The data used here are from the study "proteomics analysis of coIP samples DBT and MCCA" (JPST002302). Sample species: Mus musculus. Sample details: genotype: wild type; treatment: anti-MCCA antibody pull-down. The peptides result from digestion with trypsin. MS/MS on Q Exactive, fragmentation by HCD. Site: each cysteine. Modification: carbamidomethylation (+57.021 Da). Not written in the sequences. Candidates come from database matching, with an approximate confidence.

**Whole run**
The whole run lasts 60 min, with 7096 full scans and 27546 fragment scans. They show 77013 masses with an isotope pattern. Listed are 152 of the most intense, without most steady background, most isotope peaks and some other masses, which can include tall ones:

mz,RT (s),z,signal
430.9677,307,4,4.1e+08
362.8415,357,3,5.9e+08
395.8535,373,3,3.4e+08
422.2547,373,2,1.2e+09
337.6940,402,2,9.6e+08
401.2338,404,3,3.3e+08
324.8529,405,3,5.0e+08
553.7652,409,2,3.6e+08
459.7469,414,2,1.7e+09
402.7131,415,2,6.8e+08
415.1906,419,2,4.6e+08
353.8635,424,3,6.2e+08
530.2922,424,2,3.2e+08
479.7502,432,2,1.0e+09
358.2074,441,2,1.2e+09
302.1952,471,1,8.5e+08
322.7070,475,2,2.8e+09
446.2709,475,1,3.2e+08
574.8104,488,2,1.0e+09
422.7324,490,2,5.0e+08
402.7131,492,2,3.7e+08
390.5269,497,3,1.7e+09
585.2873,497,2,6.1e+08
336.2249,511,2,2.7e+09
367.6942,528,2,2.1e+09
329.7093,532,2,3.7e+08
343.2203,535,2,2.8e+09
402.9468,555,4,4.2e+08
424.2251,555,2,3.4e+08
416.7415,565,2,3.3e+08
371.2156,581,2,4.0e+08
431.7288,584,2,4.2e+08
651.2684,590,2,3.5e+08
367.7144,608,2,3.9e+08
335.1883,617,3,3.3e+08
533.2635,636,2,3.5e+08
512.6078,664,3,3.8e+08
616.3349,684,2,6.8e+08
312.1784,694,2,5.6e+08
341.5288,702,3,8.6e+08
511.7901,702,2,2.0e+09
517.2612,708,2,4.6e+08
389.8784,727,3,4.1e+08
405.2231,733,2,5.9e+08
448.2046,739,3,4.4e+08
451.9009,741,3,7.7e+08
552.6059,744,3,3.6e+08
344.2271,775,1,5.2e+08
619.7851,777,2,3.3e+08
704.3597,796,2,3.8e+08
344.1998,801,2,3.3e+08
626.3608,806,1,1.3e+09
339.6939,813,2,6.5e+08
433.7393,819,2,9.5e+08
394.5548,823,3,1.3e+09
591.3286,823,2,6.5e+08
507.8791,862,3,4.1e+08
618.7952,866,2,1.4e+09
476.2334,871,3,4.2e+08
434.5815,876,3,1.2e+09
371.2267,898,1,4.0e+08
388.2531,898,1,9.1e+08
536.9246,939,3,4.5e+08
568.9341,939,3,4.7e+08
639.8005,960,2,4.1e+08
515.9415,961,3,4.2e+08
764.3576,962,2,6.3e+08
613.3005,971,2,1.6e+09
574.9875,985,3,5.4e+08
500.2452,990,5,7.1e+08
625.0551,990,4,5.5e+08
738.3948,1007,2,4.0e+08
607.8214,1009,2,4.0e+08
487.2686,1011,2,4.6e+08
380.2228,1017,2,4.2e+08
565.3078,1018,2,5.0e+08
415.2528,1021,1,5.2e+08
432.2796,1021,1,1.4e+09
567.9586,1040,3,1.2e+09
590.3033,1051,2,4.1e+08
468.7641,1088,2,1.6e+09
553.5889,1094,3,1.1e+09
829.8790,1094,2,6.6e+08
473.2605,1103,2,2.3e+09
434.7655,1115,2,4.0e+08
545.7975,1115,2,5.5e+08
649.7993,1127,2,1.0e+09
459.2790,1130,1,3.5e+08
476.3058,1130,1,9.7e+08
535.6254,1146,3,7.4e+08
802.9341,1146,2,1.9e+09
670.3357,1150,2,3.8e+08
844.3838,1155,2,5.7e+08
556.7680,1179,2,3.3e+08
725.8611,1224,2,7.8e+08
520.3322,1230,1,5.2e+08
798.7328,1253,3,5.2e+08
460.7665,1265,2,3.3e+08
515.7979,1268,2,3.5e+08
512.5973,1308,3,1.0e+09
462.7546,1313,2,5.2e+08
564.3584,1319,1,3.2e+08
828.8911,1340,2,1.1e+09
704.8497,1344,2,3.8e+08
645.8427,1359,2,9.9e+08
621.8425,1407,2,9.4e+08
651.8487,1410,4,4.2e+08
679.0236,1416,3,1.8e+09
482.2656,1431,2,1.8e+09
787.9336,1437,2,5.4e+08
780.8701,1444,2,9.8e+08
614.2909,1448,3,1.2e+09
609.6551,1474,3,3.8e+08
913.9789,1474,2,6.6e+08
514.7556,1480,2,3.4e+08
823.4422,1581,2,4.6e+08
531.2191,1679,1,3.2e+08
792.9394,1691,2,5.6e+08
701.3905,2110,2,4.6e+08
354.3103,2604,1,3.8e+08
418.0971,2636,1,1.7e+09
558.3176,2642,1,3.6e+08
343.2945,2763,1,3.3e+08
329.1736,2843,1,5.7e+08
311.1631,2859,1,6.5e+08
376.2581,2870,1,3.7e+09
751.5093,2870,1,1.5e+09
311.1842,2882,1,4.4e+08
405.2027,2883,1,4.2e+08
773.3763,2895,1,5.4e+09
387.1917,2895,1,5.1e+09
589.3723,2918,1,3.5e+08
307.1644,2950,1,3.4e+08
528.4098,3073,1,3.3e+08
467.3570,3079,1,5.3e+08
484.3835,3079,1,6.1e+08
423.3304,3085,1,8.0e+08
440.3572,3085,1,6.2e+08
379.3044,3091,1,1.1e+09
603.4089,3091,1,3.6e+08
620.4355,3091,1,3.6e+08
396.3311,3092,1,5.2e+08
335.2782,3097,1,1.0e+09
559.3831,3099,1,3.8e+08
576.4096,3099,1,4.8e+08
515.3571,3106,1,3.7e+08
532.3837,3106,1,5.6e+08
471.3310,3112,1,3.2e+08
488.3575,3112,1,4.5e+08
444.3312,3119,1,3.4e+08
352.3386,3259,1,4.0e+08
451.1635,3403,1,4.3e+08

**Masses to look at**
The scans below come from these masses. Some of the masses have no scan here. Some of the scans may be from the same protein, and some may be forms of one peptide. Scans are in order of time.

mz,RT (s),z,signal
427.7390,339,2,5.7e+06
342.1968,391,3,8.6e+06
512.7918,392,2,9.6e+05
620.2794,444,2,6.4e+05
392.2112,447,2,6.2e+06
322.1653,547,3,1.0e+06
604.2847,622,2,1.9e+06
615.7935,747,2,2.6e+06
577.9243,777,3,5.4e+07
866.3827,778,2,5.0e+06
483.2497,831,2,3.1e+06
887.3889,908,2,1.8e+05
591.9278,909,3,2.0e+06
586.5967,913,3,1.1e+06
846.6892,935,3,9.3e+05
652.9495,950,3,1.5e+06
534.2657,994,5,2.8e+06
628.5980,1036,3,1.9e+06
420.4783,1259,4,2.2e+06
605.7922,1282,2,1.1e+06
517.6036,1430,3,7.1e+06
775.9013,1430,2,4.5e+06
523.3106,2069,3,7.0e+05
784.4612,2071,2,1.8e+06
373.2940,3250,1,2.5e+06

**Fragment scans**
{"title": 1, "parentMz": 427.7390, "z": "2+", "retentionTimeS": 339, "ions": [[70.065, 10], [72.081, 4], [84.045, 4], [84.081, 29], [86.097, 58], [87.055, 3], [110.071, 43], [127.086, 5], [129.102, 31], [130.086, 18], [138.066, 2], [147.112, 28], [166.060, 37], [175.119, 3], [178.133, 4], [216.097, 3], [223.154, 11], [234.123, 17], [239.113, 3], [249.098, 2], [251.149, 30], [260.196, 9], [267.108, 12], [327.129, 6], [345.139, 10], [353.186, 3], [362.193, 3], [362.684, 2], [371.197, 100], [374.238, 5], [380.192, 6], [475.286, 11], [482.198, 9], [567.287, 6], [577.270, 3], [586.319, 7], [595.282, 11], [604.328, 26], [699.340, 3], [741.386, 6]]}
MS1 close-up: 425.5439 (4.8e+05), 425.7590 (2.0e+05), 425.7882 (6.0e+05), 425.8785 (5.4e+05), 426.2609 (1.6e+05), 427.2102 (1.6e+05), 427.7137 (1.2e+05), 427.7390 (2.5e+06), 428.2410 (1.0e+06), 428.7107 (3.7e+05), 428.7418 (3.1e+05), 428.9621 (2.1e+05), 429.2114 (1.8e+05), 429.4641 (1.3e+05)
Likeliest peptide: IHETNLK (confident, 99%)
Fragment assignments:
* 84.045 = E-H2O immonium
* 84.081 = K-NH3 immonium
* 86.097 = L/I immonium
* 87.055 = N immonium
* 110.071 = H immonium
* 129.102 = y1-H2O
* 130.086 = y1-NH3
* 147.112 = y1
* 216.097 = internal TN
* 223.154 = a2
* 239.113 = internal HE-CO
* 249.098 = internal HE-H2O
* 251.149 = b2
* 260.196 = y2
* 267.108 = internal HE
* 327.129 = internal ETN-H2O
* 345.139 = internal ETN
* 362.193 = y6-H2O^2
* 362.684 = y6-NH3^2
* 371.197 = y6^2
* 374.238 = y3
* 380.192 = b3
* 475.286 = y4
* 482.198 = internal HETN
* 567.287 = a5
* 577.270 = b5-H2O
* 586.319 = y5-H2O
* 595.282 = b5
* 604.328 = y5
* 741.386 = y6

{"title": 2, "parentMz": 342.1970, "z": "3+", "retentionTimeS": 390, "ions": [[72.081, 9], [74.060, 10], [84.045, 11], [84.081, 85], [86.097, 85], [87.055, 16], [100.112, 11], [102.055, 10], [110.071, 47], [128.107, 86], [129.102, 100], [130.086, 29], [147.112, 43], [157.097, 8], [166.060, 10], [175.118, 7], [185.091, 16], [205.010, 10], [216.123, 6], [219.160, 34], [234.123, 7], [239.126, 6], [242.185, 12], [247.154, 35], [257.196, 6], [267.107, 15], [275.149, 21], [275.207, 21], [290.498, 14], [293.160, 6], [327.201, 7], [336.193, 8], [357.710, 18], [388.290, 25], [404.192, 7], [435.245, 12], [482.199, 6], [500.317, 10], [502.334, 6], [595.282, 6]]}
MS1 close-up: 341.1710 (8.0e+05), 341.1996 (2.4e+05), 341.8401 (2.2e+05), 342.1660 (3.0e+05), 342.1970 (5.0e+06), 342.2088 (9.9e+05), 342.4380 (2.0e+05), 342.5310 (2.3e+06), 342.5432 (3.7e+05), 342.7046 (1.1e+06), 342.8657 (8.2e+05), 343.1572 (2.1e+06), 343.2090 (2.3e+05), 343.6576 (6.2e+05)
Likeliest peptide: (+42.01)-IHETNLKK (fairly confident, 90%)
Fragment assignments:
* 74.060 = y1^2
* 84.045 = E-H2O immonium
* 84.081 = K-NH3 immonium
* 86.097 = L/I immonium
* 87.055 = N immonium
* 102.055 = E immonium
* 110.071 = H immonium
* 128.107 = a1
* 129.102 = y1-H2O
* 130.086 = y1-NH3
* 147.112 = y1
* 242.185 = internal LK
* 257.196 = y2-H2O
* 267.107 = internal HE
* 275.149 = b2-H2O
* 275.207 = y2
* 290.498 = y7^3
* 293.160 = b2
* 336.193 = precursor-H2O^3
* 357.710 = y6-H2O^2
* 388.290 = y3
* 404.192 = b3-H2O
* 435.245 = y7^2
* 482.199 = internal HETN
* 502.334 = y4

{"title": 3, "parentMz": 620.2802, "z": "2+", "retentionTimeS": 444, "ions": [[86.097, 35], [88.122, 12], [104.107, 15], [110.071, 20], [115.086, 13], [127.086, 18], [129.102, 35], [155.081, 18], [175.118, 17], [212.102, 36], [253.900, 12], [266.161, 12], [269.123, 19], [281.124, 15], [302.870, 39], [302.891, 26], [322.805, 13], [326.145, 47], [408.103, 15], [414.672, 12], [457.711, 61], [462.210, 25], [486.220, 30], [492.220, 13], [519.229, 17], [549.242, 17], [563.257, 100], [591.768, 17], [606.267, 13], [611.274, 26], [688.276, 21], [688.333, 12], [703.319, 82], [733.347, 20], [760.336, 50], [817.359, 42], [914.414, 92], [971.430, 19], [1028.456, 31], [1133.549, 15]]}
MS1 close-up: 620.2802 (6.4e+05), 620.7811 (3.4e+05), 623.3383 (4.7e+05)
Likeliest peptide: GGPGGPGGPGGP(+15.99)M(+15.99)GR (leaning, 70%)
Fragment assignments:
* 127.086 = internal GP-CO
* 155.081 = internal GP
* 175.118 = y1
* 212.102 = b3
* 269.123 = b4
* 326.145 = b5
* 457.711 = y10^2
* 462.210 = b7-H2O
* 486.220 = y11^2
* 492.220 = y4
* 519.229 = b8-H2O
* 549.242 = y5
* 563.257 = y13^2
* 591.768 = y14^2
* 606.267 = y6
* 611.274 = precursor-H2O^2
* 703.319 = y7
* 760.336 = y8
* 817.359 = y9
* 914.414 = y10
* 971.430 = y11
* 1028.456 = y12

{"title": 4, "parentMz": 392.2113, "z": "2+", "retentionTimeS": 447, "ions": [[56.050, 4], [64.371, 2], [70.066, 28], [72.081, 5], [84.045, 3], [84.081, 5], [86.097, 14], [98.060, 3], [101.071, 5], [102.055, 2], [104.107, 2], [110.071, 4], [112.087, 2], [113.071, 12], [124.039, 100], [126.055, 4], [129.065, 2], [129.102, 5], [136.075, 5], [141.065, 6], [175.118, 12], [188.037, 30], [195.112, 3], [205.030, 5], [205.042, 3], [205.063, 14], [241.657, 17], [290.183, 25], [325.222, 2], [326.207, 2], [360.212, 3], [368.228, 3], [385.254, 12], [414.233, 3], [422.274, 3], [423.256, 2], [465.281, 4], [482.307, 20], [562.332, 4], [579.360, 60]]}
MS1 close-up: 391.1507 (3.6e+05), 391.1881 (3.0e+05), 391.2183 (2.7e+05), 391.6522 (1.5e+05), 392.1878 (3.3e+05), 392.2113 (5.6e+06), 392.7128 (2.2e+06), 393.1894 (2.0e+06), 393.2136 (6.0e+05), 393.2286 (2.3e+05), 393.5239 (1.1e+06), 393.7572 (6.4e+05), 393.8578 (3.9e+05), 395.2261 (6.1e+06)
Likeliest peptide: GM(+15.99)PPPLR (confident, 99%)
Fragment assignments:
* 70.066 = P immonium
* 86.097 = L/I immonium
* 112.087 = R-NH3 immonium
* 141.065 = b2-CH4SO
* 175.118 = y1
* 195.112 = internal PP
* 205.063 = b2
* 241.657 = y4^2
* 290.183 = y5^2
* 360.212 = precursor-CH4SO^2
* 368.228 = y3-NH3
* 385.254 = y3
* 465.281 = y4-NH3
* 482.307 = y4
* 562.332 = y5-NH3
* 579.360 = y5

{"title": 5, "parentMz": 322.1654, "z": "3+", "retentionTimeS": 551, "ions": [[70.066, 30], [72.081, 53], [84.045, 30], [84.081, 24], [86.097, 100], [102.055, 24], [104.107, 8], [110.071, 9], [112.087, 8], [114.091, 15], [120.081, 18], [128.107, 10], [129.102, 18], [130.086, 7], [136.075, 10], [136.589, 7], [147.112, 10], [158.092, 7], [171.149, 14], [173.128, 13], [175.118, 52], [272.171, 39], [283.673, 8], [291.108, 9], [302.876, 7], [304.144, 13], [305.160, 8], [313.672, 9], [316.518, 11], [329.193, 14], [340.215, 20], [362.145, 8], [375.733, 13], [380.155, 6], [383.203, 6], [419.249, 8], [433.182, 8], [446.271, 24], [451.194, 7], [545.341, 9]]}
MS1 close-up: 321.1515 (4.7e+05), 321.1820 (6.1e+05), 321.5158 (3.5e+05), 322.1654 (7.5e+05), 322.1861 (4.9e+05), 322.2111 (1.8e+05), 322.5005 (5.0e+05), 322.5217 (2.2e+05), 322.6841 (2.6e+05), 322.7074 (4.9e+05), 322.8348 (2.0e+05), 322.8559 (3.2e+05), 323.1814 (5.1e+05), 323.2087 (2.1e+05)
Likeliest peptide: (+42.01)-EHAALEPR (leaning, 80%)
Fragment assignments:
* 70.066 = P immonium
* 84.045 = E-H2O immonium
* 86.097 = L/I immonium
* 102.055 = E immonium
* 110.071 = H immonium
* 112.087 = R-NH3 immonium
* 136.589 = y2^2
* 158.092 = y1-NH3
* 175.118 = y1
* 272.171 = y2
* 291.108 = b2-H2O
* 362.145 = b3-H2O
* 380.155 = b3
* 383.203 = y3-H2O
* 433.182 = b4-H2O
* 451.194 = b4

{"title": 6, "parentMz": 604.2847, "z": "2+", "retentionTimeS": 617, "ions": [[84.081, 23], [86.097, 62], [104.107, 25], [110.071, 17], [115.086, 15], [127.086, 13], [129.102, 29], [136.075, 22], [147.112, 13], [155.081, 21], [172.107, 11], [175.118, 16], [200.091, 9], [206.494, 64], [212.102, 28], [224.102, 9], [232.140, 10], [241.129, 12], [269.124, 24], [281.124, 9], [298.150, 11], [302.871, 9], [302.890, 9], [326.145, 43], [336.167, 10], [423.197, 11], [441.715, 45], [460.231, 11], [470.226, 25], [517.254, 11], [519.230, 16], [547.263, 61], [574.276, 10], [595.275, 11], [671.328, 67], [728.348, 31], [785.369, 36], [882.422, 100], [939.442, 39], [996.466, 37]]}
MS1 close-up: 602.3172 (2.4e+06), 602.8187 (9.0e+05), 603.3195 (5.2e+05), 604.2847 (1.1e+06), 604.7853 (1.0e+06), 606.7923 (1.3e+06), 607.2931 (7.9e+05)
Likeliest peptide: GGPGGPGGPGGPMGR (confident, 99%)
Fragment assignments:
* 127.086 = internal GP-CO
* 155.081 = internal GP
* 175.118 = y1
* 212.102 = b3
* 232.140 = y2
* 241.129 = a4
* 269.124 = b4
* 298.150 = a5
* 326.145 = b5
* 336.167 = y7^2
* 423.197 = b6
* 441.715 = y10^2
* 460.231 = y4
* 470.226 = y11^2
* 517.254 = y5
* 519.230 = b8-H2O
* 547.263 = y13^2
* 574.276 = y6
* 595.275 = precursor-H2O^2
* 671.328 = y7
* 728.348 = y8
* 785.369 = y9
* 882.422 = y10
* 939.442 = y11
* 996.466 = y12

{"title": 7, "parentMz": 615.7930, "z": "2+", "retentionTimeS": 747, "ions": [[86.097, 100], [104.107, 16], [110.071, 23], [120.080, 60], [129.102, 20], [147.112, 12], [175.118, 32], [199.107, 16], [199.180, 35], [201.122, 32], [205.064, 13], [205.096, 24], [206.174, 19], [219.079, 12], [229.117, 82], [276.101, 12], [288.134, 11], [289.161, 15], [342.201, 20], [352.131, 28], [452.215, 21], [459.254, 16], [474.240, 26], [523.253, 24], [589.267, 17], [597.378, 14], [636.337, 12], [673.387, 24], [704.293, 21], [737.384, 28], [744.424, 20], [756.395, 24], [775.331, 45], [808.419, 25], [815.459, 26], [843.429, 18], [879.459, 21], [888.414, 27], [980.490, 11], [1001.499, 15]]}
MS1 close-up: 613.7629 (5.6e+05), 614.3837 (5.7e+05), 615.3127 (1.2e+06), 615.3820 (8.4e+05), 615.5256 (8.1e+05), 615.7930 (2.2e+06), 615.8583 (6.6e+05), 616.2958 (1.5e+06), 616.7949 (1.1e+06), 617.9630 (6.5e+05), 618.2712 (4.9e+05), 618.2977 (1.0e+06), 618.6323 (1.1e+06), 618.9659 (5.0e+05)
Likeliest peptide: FGM(+15.99)AATLAGTM(+15.99)K (confident, 99%)
Fragment assignments:
* 86.097 = L/I immonium
* 120.080 = F immonium
* 129.102 = y1-H2O
* 147.112 = y1
* 205.096 = b2
* 276.101 = internal GM(+15.99)A
* 288.134 = b3-CH4SO
* 352.131 = b3
* 452.215 = y4
* 459.254 = y5-CH4SO
* 523.253 = y5
* 636.337 = y6
* 673.387 = y7-CH4SO
* 737.384 = y7
* 744.424 = y8-CH4SO
* 808.419 = y8
* 815.459 = y9-CH4SO
* 879.459 = y9

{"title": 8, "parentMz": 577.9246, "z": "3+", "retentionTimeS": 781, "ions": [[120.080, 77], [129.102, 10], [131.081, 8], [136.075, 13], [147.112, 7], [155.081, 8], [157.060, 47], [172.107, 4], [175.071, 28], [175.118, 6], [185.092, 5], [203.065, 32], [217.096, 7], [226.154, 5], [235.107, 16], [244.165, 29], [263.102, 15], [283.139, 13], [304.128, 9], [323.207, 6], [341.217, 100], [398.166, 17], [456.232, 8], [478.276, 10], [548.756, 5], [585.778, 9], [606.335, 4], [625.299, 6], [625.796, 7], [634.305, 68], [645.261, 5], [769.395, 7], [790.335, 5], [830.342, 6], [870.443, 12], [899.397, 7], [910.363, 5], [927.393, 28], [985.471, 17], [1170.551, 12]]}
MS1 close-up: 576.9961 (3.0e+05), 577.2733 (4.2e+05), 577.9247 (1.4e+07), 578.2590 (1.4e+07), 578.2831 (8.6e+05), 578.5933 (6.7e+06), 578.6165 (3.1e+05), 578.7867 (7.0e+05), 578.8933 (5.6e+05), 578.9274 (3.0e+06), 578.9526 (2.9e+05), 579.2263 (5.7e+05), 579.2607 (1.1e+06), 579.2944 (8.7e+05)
Likeliest peptide: SDFDPGQDTYQHPPK (confident, 99%)
Fragment assignments:
* 120.080 = F immonium
* 129.102 = y1-H2O
* 136.075 = Y immonium
* 147.112 = y1
* 155.081 = internal PG
* 175.071 = a2
* 203.065 = b2
* 226.154 = y2-H2O
* 235.107 = internal DF-CO
* 244.165 = y2
* 263.102 = internal DF
* 283.139 = internal PGQ
* 323.207 = y3-H2O
* 341.217 = y3
* 398.166 = internal DPGQ
* 478.276 = y4
* 548.756 = y9-NH3^2
* 585.778 = y10^2
* 606.335 = y5
* 625.299 = y11-H2O^2
* 625.796 = y11-NH3^2
* 634.305 = y11^2
* 769.395 = y6
* 870.443 = y7
* 985.471 = y8
* 1170.551 = y10

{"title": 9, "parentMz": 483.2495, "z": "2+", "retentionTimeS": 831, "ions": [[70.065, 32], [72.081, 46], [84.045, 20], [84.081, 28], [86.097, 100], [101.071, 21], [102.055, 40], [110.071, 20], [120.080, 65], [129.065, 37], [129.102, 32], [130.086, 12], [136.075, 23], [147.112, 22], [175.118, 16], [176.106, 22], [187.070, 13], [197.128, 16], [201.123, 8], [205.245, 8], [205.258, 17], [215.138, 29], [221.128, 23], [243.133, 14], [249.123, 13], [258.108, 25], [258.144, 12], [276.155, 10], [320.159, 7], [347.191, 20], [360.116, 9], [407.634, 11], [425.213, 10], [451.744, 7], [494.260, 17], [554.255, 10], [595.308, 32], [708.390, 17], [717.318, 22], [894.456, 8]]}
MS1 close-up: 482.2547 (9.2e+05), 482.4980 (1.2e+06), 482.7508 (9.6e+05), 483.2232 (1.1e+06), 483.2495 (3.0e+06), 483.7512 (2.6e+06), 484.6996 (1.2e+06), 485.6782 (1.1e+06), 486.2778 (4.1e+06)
Likeliest peptide: AGEITFAEK (confident, 99%)
Fragment assignments:
* 84.045 = E-H2O immonium
* 84.081 = K-NH3 immonium
* 86.097 = L/I immonium
* 101.071 = a2
* 102.055 = E immonium
* 120.080 = F immonium
* 129.065 = b2
* 129.102 = y1-H2O
* 130.086 = y1-NH3
* 147.112 = y1
* 187.070 = internal GE
* 197.128 = internal IT-H2O
* 215.138 = internal IT
* 221.128 = internal TF-CO
* 243.133 = internal EI
* 249.123 = internal TF
* 258.108 = b3
* 258.144 = y2-H2O
* 276.155 = y2
* 320.159 = internal TFA
* 347.191 = y3
* 494.260 = y4
* 595.308 = y5
* 708.390 = y6
* 894.456 = y8

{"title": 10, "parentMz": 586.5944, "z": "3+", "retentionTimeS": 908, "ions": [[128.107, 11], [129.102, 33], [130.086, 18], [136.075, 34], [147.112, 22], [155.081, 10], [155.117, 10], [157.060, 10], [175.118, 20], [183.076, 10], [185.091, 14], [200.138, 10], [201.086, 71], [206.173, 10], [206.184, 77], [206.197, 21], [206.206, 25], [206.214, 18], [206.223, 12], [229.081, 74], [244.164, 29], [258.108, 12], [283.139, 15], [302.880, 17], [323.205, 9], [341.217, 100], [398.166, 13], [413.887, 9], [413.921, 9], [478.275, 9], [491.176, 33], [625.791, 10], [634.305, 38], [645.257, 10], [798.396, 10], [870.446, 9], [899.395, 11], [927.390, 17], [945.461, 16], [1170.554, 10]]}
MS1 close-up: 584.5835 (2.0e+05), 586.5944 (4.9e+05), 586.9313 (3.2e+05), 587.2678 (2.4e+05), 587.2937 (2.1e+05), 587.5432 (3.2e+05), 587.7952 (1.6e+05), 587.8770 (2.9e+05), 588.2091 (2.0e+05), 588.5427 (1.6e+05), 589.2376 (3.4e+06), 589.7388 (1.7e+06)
Relative to scan 8, this peptide measures about 26.01 Da heavier. Recurring here: scan 8's y1, y2, y3, y4, y7, y10 and y11^2. Shifted by that mass: scan 8's b2 to 229.081.
Likeliest peptide: (+26.02)-SDFDPGQDTYQHPPK (fairly confident, 85%)
Fragment assignments:
* 129.102 = y1-H2O
* 130.086 = y1-NH3
* 136.075 = Y immonium
* 147.112 = y1
* 155.081 = internal PG
* 201.086 = a2
* 229.081 = b2
* 244.164 = y2
* 283.139 = internal PGQ
* 323.205 = y3-H2O
* 341.217 = y3
* 398.166 = internal DPGQ
* 478.275 = y4
* 491.176 = b4
* 625.791 = y11-NH3^2
* 634.305 = y11^2
* 870.446 = y7
* 1170.554 = y10

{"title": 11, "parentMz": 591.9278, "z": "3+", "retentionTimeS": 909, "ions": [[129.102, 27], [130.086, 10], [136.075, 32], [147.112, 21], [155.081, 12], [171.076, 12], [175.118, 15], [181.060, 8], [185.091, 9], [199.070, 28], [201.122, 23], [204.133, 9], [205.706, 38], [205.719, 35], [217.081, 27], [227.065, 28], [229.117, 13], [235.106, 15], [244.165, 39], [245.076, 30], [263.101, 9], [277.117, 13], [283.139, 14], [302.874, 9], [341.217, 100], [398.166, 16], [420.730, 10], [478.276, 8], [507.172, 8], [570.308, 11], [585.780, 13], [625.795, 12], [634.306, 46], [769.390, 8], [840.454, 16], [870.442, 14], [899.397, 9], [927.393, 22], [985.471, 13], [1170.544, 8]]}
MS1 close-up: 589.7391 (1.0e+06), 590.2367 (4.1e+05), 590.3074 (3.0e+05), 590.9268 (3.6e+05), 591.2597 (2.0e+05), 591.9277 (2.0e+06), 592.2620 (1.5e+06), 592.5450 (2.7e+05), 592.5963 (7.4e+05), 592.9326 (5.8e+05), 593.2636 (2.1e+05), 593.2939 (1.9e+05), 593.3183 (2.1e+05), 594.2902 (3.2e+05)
Relative to scan 8, this peptide measures about 42.01 Da heavier. Shared peaks include scan 8's y3, y4, y6, y7, y8, y10, y10^2 and y11^2. Moved by the same mass: that scan's b2 to 245.076.
Likeliest peptide: (+42.01)-SDFDPGQDTYQHPPK (fairly confident, 90%)
Fragment assignments:
* 129.102 = y1-H2O
* 130.086 = y1-NH3
* 136.075 = Y immonium
* 147.112 = y1
* 155.081 = internal PG
* 217.081 = a2
* 227.065 = b2-H2O
* 235.106 = internal DF-CO
* 244.165 = y2
* 245.076 = b2
* 263.101 = internal DF
* 283.139 = internal PGQ
* 341.217 = y3
* 398.166 = internal DPGQ
* 478.276 = y4
* 507.172 = b4
* 585.780 = y10^2
* 625.795 = y11-NH3^2
* 634.306 = y11^2
* 769.390 = y6
* 870.442 = y7
* 985.471 = y8
* 1170.544 = y10

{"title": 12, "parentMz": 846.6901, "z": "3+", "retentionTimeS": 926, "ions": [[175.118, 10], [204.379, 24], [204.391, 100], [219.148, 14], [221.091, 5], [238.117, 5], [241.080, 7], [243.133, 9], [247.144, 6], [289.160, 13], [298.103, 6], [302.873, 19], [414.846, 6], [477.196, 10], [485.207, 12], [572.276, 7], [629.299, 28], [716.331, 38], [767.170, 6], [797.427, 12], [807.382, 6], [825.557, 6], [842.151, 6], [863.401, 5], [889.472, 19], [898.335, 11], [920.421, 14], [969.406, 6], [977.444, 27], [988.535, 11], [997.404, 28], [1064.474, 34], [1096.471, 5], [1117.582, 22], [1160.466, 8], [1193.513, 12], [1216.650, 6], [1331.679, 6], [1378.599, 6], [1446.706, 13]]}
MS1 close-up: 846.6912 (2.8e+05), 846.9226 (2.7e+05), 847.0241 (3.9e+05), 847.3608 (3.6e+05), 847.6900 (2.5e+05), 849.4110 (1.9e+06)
Likeliest peptide: (+42.01)-QDHPSSM(+15.99)GVYGQESGGFSGPGENR (leaning, 75%)
Fragment assignments:
* 175.118 = y1
* 221.091 = internal YG
* 238.117 = y4^2
* 289.160 = y2
* 572.276 = y5
* 629.299 = y6
* 716.331 = y7
* 863.401 = y8
* 898.335 = b8
* 920.421 = y9
* 969.406 = a9
* 977.444 = y10
* 997.404 = b9
* 1064.474 = y11
* 1096.471 = b10-CH4SO
* 1160.466 = b10
* 1193.513 = y12
* 1378.599 = y14

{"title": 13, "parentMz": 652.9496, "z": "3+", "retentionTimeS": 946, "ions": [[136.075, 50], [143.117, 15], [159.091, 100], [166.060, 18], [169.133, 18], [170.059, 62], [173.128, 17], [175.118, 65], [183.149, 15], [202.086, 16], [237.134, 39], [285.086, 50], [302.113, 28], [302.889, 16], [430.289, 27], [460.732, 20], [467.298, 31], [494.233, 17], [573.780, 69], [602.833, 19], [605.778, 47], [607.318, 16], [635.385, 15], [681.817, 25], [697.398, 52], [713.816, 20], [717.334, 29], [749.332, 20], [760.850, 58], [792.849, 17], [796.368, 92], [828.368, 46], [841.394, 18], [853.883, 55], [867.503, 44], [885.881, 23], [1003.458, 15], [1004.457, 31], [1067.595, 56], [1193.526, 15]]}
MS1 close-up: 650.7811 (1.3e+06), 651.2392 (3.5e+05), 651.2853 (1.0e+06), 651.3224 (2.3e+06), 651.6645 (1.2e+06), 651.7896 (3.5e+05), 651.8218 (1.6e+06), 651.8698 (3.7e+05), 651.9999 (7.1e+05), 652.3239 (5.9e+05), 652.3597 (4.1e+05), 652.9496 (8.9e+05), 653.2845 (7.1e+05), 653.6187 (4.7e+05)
Likeliest peptide: WDASASEPEYM(+15.99)EDVRR (confident, 99%)
Fragment assignments:
* 136.075 = Y immonium
* 159.091 = W immonium
* 175.118 = y1
* 302.113 = b2
* 430.289 = y3
* 573.780 = y9-CH4SO^2
* 605.778 = y9^2
* 681.817 = y11-CH4SO^2
* 713.816 = y11^2
* 717.334 = y12-CH4SO^2
* 749.332 = y12^2
* 760.850 = y13-CH4SO^2
* 792.849 = y13^2
* 796.368 = y14-CH4SO^2
* 828.368 = y14^2
* 853.883 = y15-CH4SO^2
* 885.881 = y15^2
* 1193.526 = y9-NH3

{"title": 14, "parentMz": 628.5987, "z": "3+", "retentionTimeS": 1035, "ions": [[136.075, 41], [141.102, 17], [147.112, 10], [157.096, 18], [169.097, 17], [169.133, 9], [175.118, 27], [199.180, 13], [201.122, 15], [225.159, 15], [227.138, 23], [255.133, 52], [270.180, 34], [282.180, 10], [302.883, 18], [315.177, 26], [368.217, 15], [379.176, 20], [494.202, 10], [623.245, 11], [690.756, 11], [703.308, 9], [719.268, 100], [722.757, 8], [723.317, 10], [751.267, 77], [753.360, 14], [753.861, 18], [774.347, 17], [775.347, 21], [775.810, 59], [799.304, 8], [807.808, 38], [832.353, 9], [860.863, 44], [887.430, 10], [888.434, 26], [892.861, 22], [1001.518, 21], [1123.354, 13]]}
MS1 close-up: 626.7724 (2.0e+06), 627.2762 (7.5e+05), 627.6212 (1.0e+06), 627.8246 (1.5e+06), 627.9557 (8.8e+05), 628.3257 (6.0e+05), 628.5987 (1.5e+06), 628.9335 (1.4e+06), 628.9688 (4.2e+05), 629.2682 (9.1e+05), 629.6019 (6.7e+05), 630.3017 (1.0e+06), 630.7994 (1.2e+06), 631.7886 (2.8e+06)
Likeliest peptide: VGLIGSCTNSSYEDM(+15.99)GR, carrying a sodium ion in place of a proton (+21.982 Da) at an undetermined site (fairly confident, 90%)
Fragment assignments:
* 136.075 = Y immonium
* 157.096 = b2
* 175.118 = y1
* 270.180 = b3
* 315.177 = y3-CH4SO
* 379.176 = y3
* 494.202 = y4
* 690.756 = y12-CH4SO^2
* 719.268 = y13-CH4SO^2
* 722.757 = y12^2
* 751.267 = y13^2
* 775.810 = y14-CH4SO^2
* 807.808 = y14^2
* 860.863 = y16-CH4SO^2
* 892.861 = y16^2

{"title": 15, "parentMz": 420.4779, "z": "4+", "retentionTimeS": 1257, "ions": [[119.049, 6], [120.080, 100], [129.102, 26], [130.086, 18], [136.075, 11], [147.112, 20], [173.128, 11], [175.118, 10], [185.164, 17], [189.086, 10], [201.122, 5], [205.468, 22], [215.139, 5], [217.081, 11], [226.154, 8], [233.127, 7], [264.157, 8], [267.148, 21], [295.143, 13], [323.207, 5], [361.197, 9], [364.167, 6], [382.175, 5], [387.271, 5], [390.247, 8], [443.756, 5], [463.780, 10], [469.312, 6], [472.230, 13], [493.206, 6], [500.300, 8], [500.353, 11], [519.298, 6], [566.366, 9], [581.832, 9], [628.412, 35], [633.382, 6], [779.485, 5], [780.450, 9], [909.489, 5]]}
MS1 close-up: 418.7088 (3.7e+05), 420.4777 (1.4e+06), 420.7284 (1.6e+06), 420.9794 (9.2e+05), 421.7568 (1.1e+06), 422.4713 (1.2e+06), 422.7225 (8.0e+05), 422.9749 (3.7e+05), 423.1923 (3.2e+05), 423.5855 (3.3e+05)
Likeliest peptide: FFSELEFGRPPPKK (confident, 99%)
Fragment assignments:
* 120.080 = F immonium
* 129.102 = y1-H2O
* 130.086 = y1-NH3
* 147.112 = y1
* 189.086 = internal SE-CO
* 217.081 = internal SE
* 226.154 = internal PK
* 267.148 = a2
* 295.143 = b2
* 323.207 = internal PPK
* 361.197 = internal FGR
* 364.167 = b3-H2O
* 382.175 = b3
* 390.247 = y7^2
* 463.780 = y8^2
* 469.312 = y4
* 493.206 = b4-H2O
* 519.298 = y9-H2O^2
* 566.366 = y5
* 779.485 = y7

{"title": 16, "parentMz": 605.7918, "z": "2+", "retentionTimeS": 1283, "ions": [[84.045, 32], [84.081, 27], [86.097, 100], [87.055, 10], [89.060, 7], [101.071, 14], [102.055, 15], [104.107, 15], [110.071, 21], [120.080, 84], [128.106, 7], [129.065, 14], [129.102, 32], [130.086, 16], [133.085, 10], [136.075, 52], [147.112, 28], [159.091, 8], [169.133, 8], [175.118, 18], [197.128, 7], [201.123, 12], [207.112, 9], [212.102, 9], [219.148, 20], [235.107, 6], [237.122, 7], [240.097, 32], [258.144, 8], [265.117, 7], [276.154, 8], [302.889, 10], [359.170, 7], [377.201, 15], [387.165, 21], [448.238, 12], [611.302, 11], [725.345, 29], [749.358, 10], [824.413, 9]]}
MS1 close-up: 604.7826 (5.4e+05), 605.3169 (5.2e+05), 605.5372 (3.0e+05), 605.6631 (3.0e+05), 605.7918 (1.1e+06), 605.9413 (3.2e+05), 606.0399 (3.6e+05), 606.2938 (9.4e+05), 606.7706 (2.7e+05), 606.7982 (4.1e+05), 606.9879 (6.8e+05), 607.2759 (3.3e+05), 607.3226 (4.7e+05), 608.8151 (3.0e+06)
Likeliest peptide: (-17.03)-QQFVNYATEK (confident, 99%)
Fragment assignments:
* 84.045 = a1
* 84.081 = K-NH3 immonium
* 87.055 = N immonium
* 101.071 = Q immonium
* 102.055 = E immonium
* 120.080 = F immonium
* 129.102 = y1-H2O
* 130.086 = y1-NH3
* 136.075 = Y immonium
* 147.112 = y1
* 207.112 = internal YA-CO
* 212.102 = a2
* 235.107 = internal YA
* 240.097 = b2
* 258.144 = y2-H2O
* 276.154 = y2
* 359.170 = a3
* 377.201 = y3
* 387.165 = b3
* 448.238 = y4
* 611.302 = y5
* 725.345 = y6
* 824.413 = y7

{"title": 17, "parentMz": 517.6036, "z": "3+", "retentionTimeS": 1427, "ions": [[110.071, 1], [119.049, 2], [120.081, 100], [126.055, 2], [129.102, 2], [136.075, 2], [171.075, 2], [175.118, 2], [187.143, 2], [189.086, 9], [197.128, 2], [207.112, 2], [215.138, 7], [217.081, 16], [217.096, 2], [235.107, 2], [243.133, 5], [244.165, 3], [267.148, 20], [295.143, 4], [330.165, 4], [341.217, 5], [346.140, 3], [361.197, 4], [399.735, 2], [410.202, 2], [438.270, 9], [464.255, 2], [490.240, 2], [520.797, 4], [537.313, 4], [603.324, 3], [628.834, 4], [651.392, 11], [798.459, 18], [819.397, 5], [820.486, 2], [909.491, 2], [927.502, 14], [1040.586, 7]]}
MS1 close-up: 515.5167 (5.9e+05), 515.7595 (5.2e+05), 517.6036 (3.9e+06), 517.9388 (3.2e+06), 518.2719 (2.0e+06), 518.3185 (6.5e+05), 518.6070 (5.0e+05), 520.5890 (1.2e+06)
Relative to scan 15, the neutral mass is about 128.09 Da lighter. The peaks in common include that scan's b2. Moved by the same mass, divided by the ion's charge: that scan's y4 to 341.217 (y3 here), y5 to 438.270 (y4 here), y7 to 651.392 (y6 here), y8^2 to 399.735 (y7^2 here).
Likeliest peptide: FFSELEFGRPPPK (confident, 99%)
Fragment assignments:
* 120.081 = F immonium
* 129.102 = y1-H2O
* 189.086 = internal SE-CO
* 207.112 = internal FS-CO
* 215.138 = internal EL-CO
* 217.081 = internal SE
* 217.096 = internal FS-H2O
* 235.107 = internal FS
* 243.133 = internal EL
* 244.165 = y2
* 267.148 = a2
* 295.143 = b2
* 330.165 = internal SEL
* 341.217 = y3
* 361.197 = internal FGR
* 399.735 = y7^2
* 438.270 = y4
* 464.255 = y8^2
* 490.240 = internal EFGR
* 520.797 = y9^2
* 628.834 = y11^2
* 651.392 = y6
* 798.459 = y7
* 909.491 = y8-H2O
* 927.502 = y8
* 1040.586 = y9

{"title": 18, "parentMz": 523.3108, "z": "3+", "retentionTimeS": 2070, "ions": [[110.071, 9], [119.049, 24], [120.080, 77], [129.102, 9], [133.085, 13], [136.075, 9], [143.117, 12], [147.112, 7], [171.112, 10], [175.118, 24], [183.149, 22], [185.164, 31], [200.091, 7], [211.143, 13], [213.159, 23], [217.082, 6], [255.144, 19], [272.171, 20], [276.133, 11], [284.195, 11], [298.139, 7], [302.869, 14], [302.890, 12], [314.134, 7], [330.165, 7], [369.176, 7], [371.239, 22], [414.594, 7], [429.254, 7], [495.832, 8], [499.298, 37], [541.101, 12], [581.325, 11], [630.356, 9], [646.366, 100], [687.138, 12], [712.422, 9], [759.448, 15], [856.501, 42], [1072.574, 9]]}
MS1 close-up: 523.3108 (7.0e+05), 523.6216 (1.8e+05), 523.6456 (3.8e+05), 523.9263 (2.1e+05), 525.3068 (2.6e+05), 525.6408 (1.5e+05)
Likeliest peptide: VLLGLSEPIFQVPR (confident, 99%)
Fragment assignments:
* 120.080 = F immonium
* 143.117 = internal LG-CO
* 171.112 = internal LG
* 175.118 = y1
* 183.149 = internal PI-CO
* 185.164 = a2
* 211.143 = internal PI
* 213.159 = b2
* 217.082 = internal SE
* 255.144 = y2-NH3
* 272.171 = y2
* 276.133 = internal FQ
* 284.195 = internal LLG
* 314.134 = internal SEP
* 330.165 = internal LSE
* 371.239 = y3
* 499.298 = y4
* 646.366 = y5
* 712.422 = b7
* 759.448 = y6
* 856.501 = y7
* 1072.574 = y9

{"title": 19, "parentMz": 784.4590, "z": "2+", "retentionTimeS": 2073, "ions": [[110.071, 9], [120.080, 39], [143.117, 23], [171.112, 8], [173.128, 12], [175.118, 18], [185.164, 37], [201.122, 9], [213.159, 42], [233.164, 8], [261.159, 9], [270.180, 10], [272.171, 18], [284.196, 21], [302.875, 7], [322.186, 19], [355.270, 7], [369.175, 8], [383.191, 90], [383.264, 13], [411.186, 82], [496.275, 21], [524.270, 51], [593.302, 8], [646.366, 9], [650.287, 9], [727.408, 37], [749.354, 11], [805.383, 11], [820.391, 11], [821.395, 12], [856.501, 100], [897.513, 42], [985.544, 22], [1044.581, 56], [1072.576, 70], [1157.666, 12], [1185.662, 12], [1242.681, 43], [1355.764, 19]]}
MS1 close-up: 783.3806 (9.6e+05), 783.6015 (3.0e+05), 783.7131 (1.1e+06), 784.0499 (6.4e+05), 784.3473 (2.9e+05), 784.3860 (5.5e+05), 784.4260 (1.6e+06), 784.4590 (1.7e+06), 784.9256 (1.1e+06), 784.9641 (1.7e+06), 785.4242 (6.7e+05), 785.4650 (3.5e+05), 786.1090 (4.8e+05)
Same neutral mass as scan 18, in a different charge state and at about the same time. Recurring here: that scan's b2, y1, y2, y5, y7 and y9.
Likeliest peptide: VLLGLSEPIFQVPR (confident, 99%)
Fragment assignments:
* 120.080 = F immonium
* 143.117 = internal LG-CO
* 171.112 = internal LG
* 173.128 = internal LS-CO
* 175.118 = y1
* 185.164 = a2
* 201.122 = internal LS
* 213.159 = b2
* 233.164 = internal IF-CO
* 261.159 = internal IF
* 272.171 = y2
* 284.196 = internal LLG
* 355.270 = a4
* 383.264 = b4
* 646.366 = y5
* 856.501 = y7
* 985.544 = y8
* 1072.576 = y9
* 1185.662 = y10
* 1242.681 = y11
* 1355.764 = y12

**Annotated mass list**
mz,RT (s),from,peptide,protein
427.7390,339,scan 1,IHETNLK,Aco2
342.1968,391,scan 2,(+42.01)-IHETNLKK,Aco2
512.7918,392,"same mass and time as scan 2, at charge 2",(+42.01)-IHETNLKK,Aco2
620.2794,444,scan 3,GGPGGPGGPGGP(+15.99)M(+15.99)GR (uncertain),"Ewsr1, if the peptide is right"
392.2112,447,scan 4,GM(+15.99)PPPLR,Ewsr1
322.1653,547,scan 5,(+42.01)-EHAALEPR (uncertain),"Aco2, if the peptide is right"
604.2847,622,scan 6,GGPGGPGGPGGPMGR,Ewsr1
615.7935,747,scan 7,FGM(+15.99)AATLAGTM(+15.99)K,Acadvl
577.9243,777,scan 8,SDFDPGQDTYQHPPK,Aco2
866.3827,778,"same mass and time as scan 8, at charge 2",SDFDPGQDTYQHPPK,Aco2
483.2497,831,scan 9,AGEITFAEK,Tfrc
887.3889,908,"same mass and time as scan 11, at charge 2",(+42.01)-SDFDPGQDTYQHPPK,Aco2
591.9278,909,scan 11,(+42.01)-SDFDPGQDTYQHPPK,Aco2
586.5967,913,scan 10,(+26.02)-SDFDPGQDTYQHPPK,Aco2
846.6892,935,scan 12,(+42.01)-QDHPSSM(+15.99)GVYGQESGGFSGPGENR (uncertain),"Ewsr1, if the peptide is right"
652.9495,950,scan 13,WDASASEPEYM(+15.99)EDVRR,Mfn1
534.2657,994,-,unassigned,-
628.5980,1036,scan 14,VGLIGSCTNSSYEDM(+15.99)GR with a sodium ion in place of a proton (+21.982 Da); the site is not settled,Aco2
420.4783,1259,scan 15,FFSELEFGRPPPKK,Sorbs1
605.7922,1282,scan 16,(-17.03)-QQFVNYATEK,Mfn1
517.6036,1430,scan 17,FFSELEFGRPPPK,Sorbs1
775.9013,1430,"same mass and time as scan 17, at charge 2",FFSELEFGRPPPK,Sorbs1
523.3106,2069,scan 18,VLLGLSEPIFQVPR,Mfn1
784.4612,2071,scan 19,VLLGLSEPIFQVPR,Mfn1
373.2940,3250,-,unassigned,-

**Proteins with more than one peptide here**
- Scans 1, 2, 8, 10, 11 and 14: 4 peptides of Aconitate hydratase, mitochondrial (Aco2, Q99KI0). These scans cover residues 379-395, 535-549 and 694-701 of its 780 residues. Scan 5 may belong here too.
- Scans 4 and 6: 2 peptides of RNA-binding protein EWS (Ewsr1, Q61545). These scans cover residues 464-485 of its 655 residues. Scans 3 and 12 may belong here too.
- Scans 13, 16, 18 and 19: 3 peptides of Mitofusin-1 (Mfn1, Q811U4). These scans cover residues 239-254, 544-557 and 644-653 of its 741 residues.
- Scans 15 and 17: 2 peptides of Sorbin and SH3 domain containing 1 (Sorbs1, A0A5F8MPJ2). These scans cover residues 530-543 of its 1189 residues.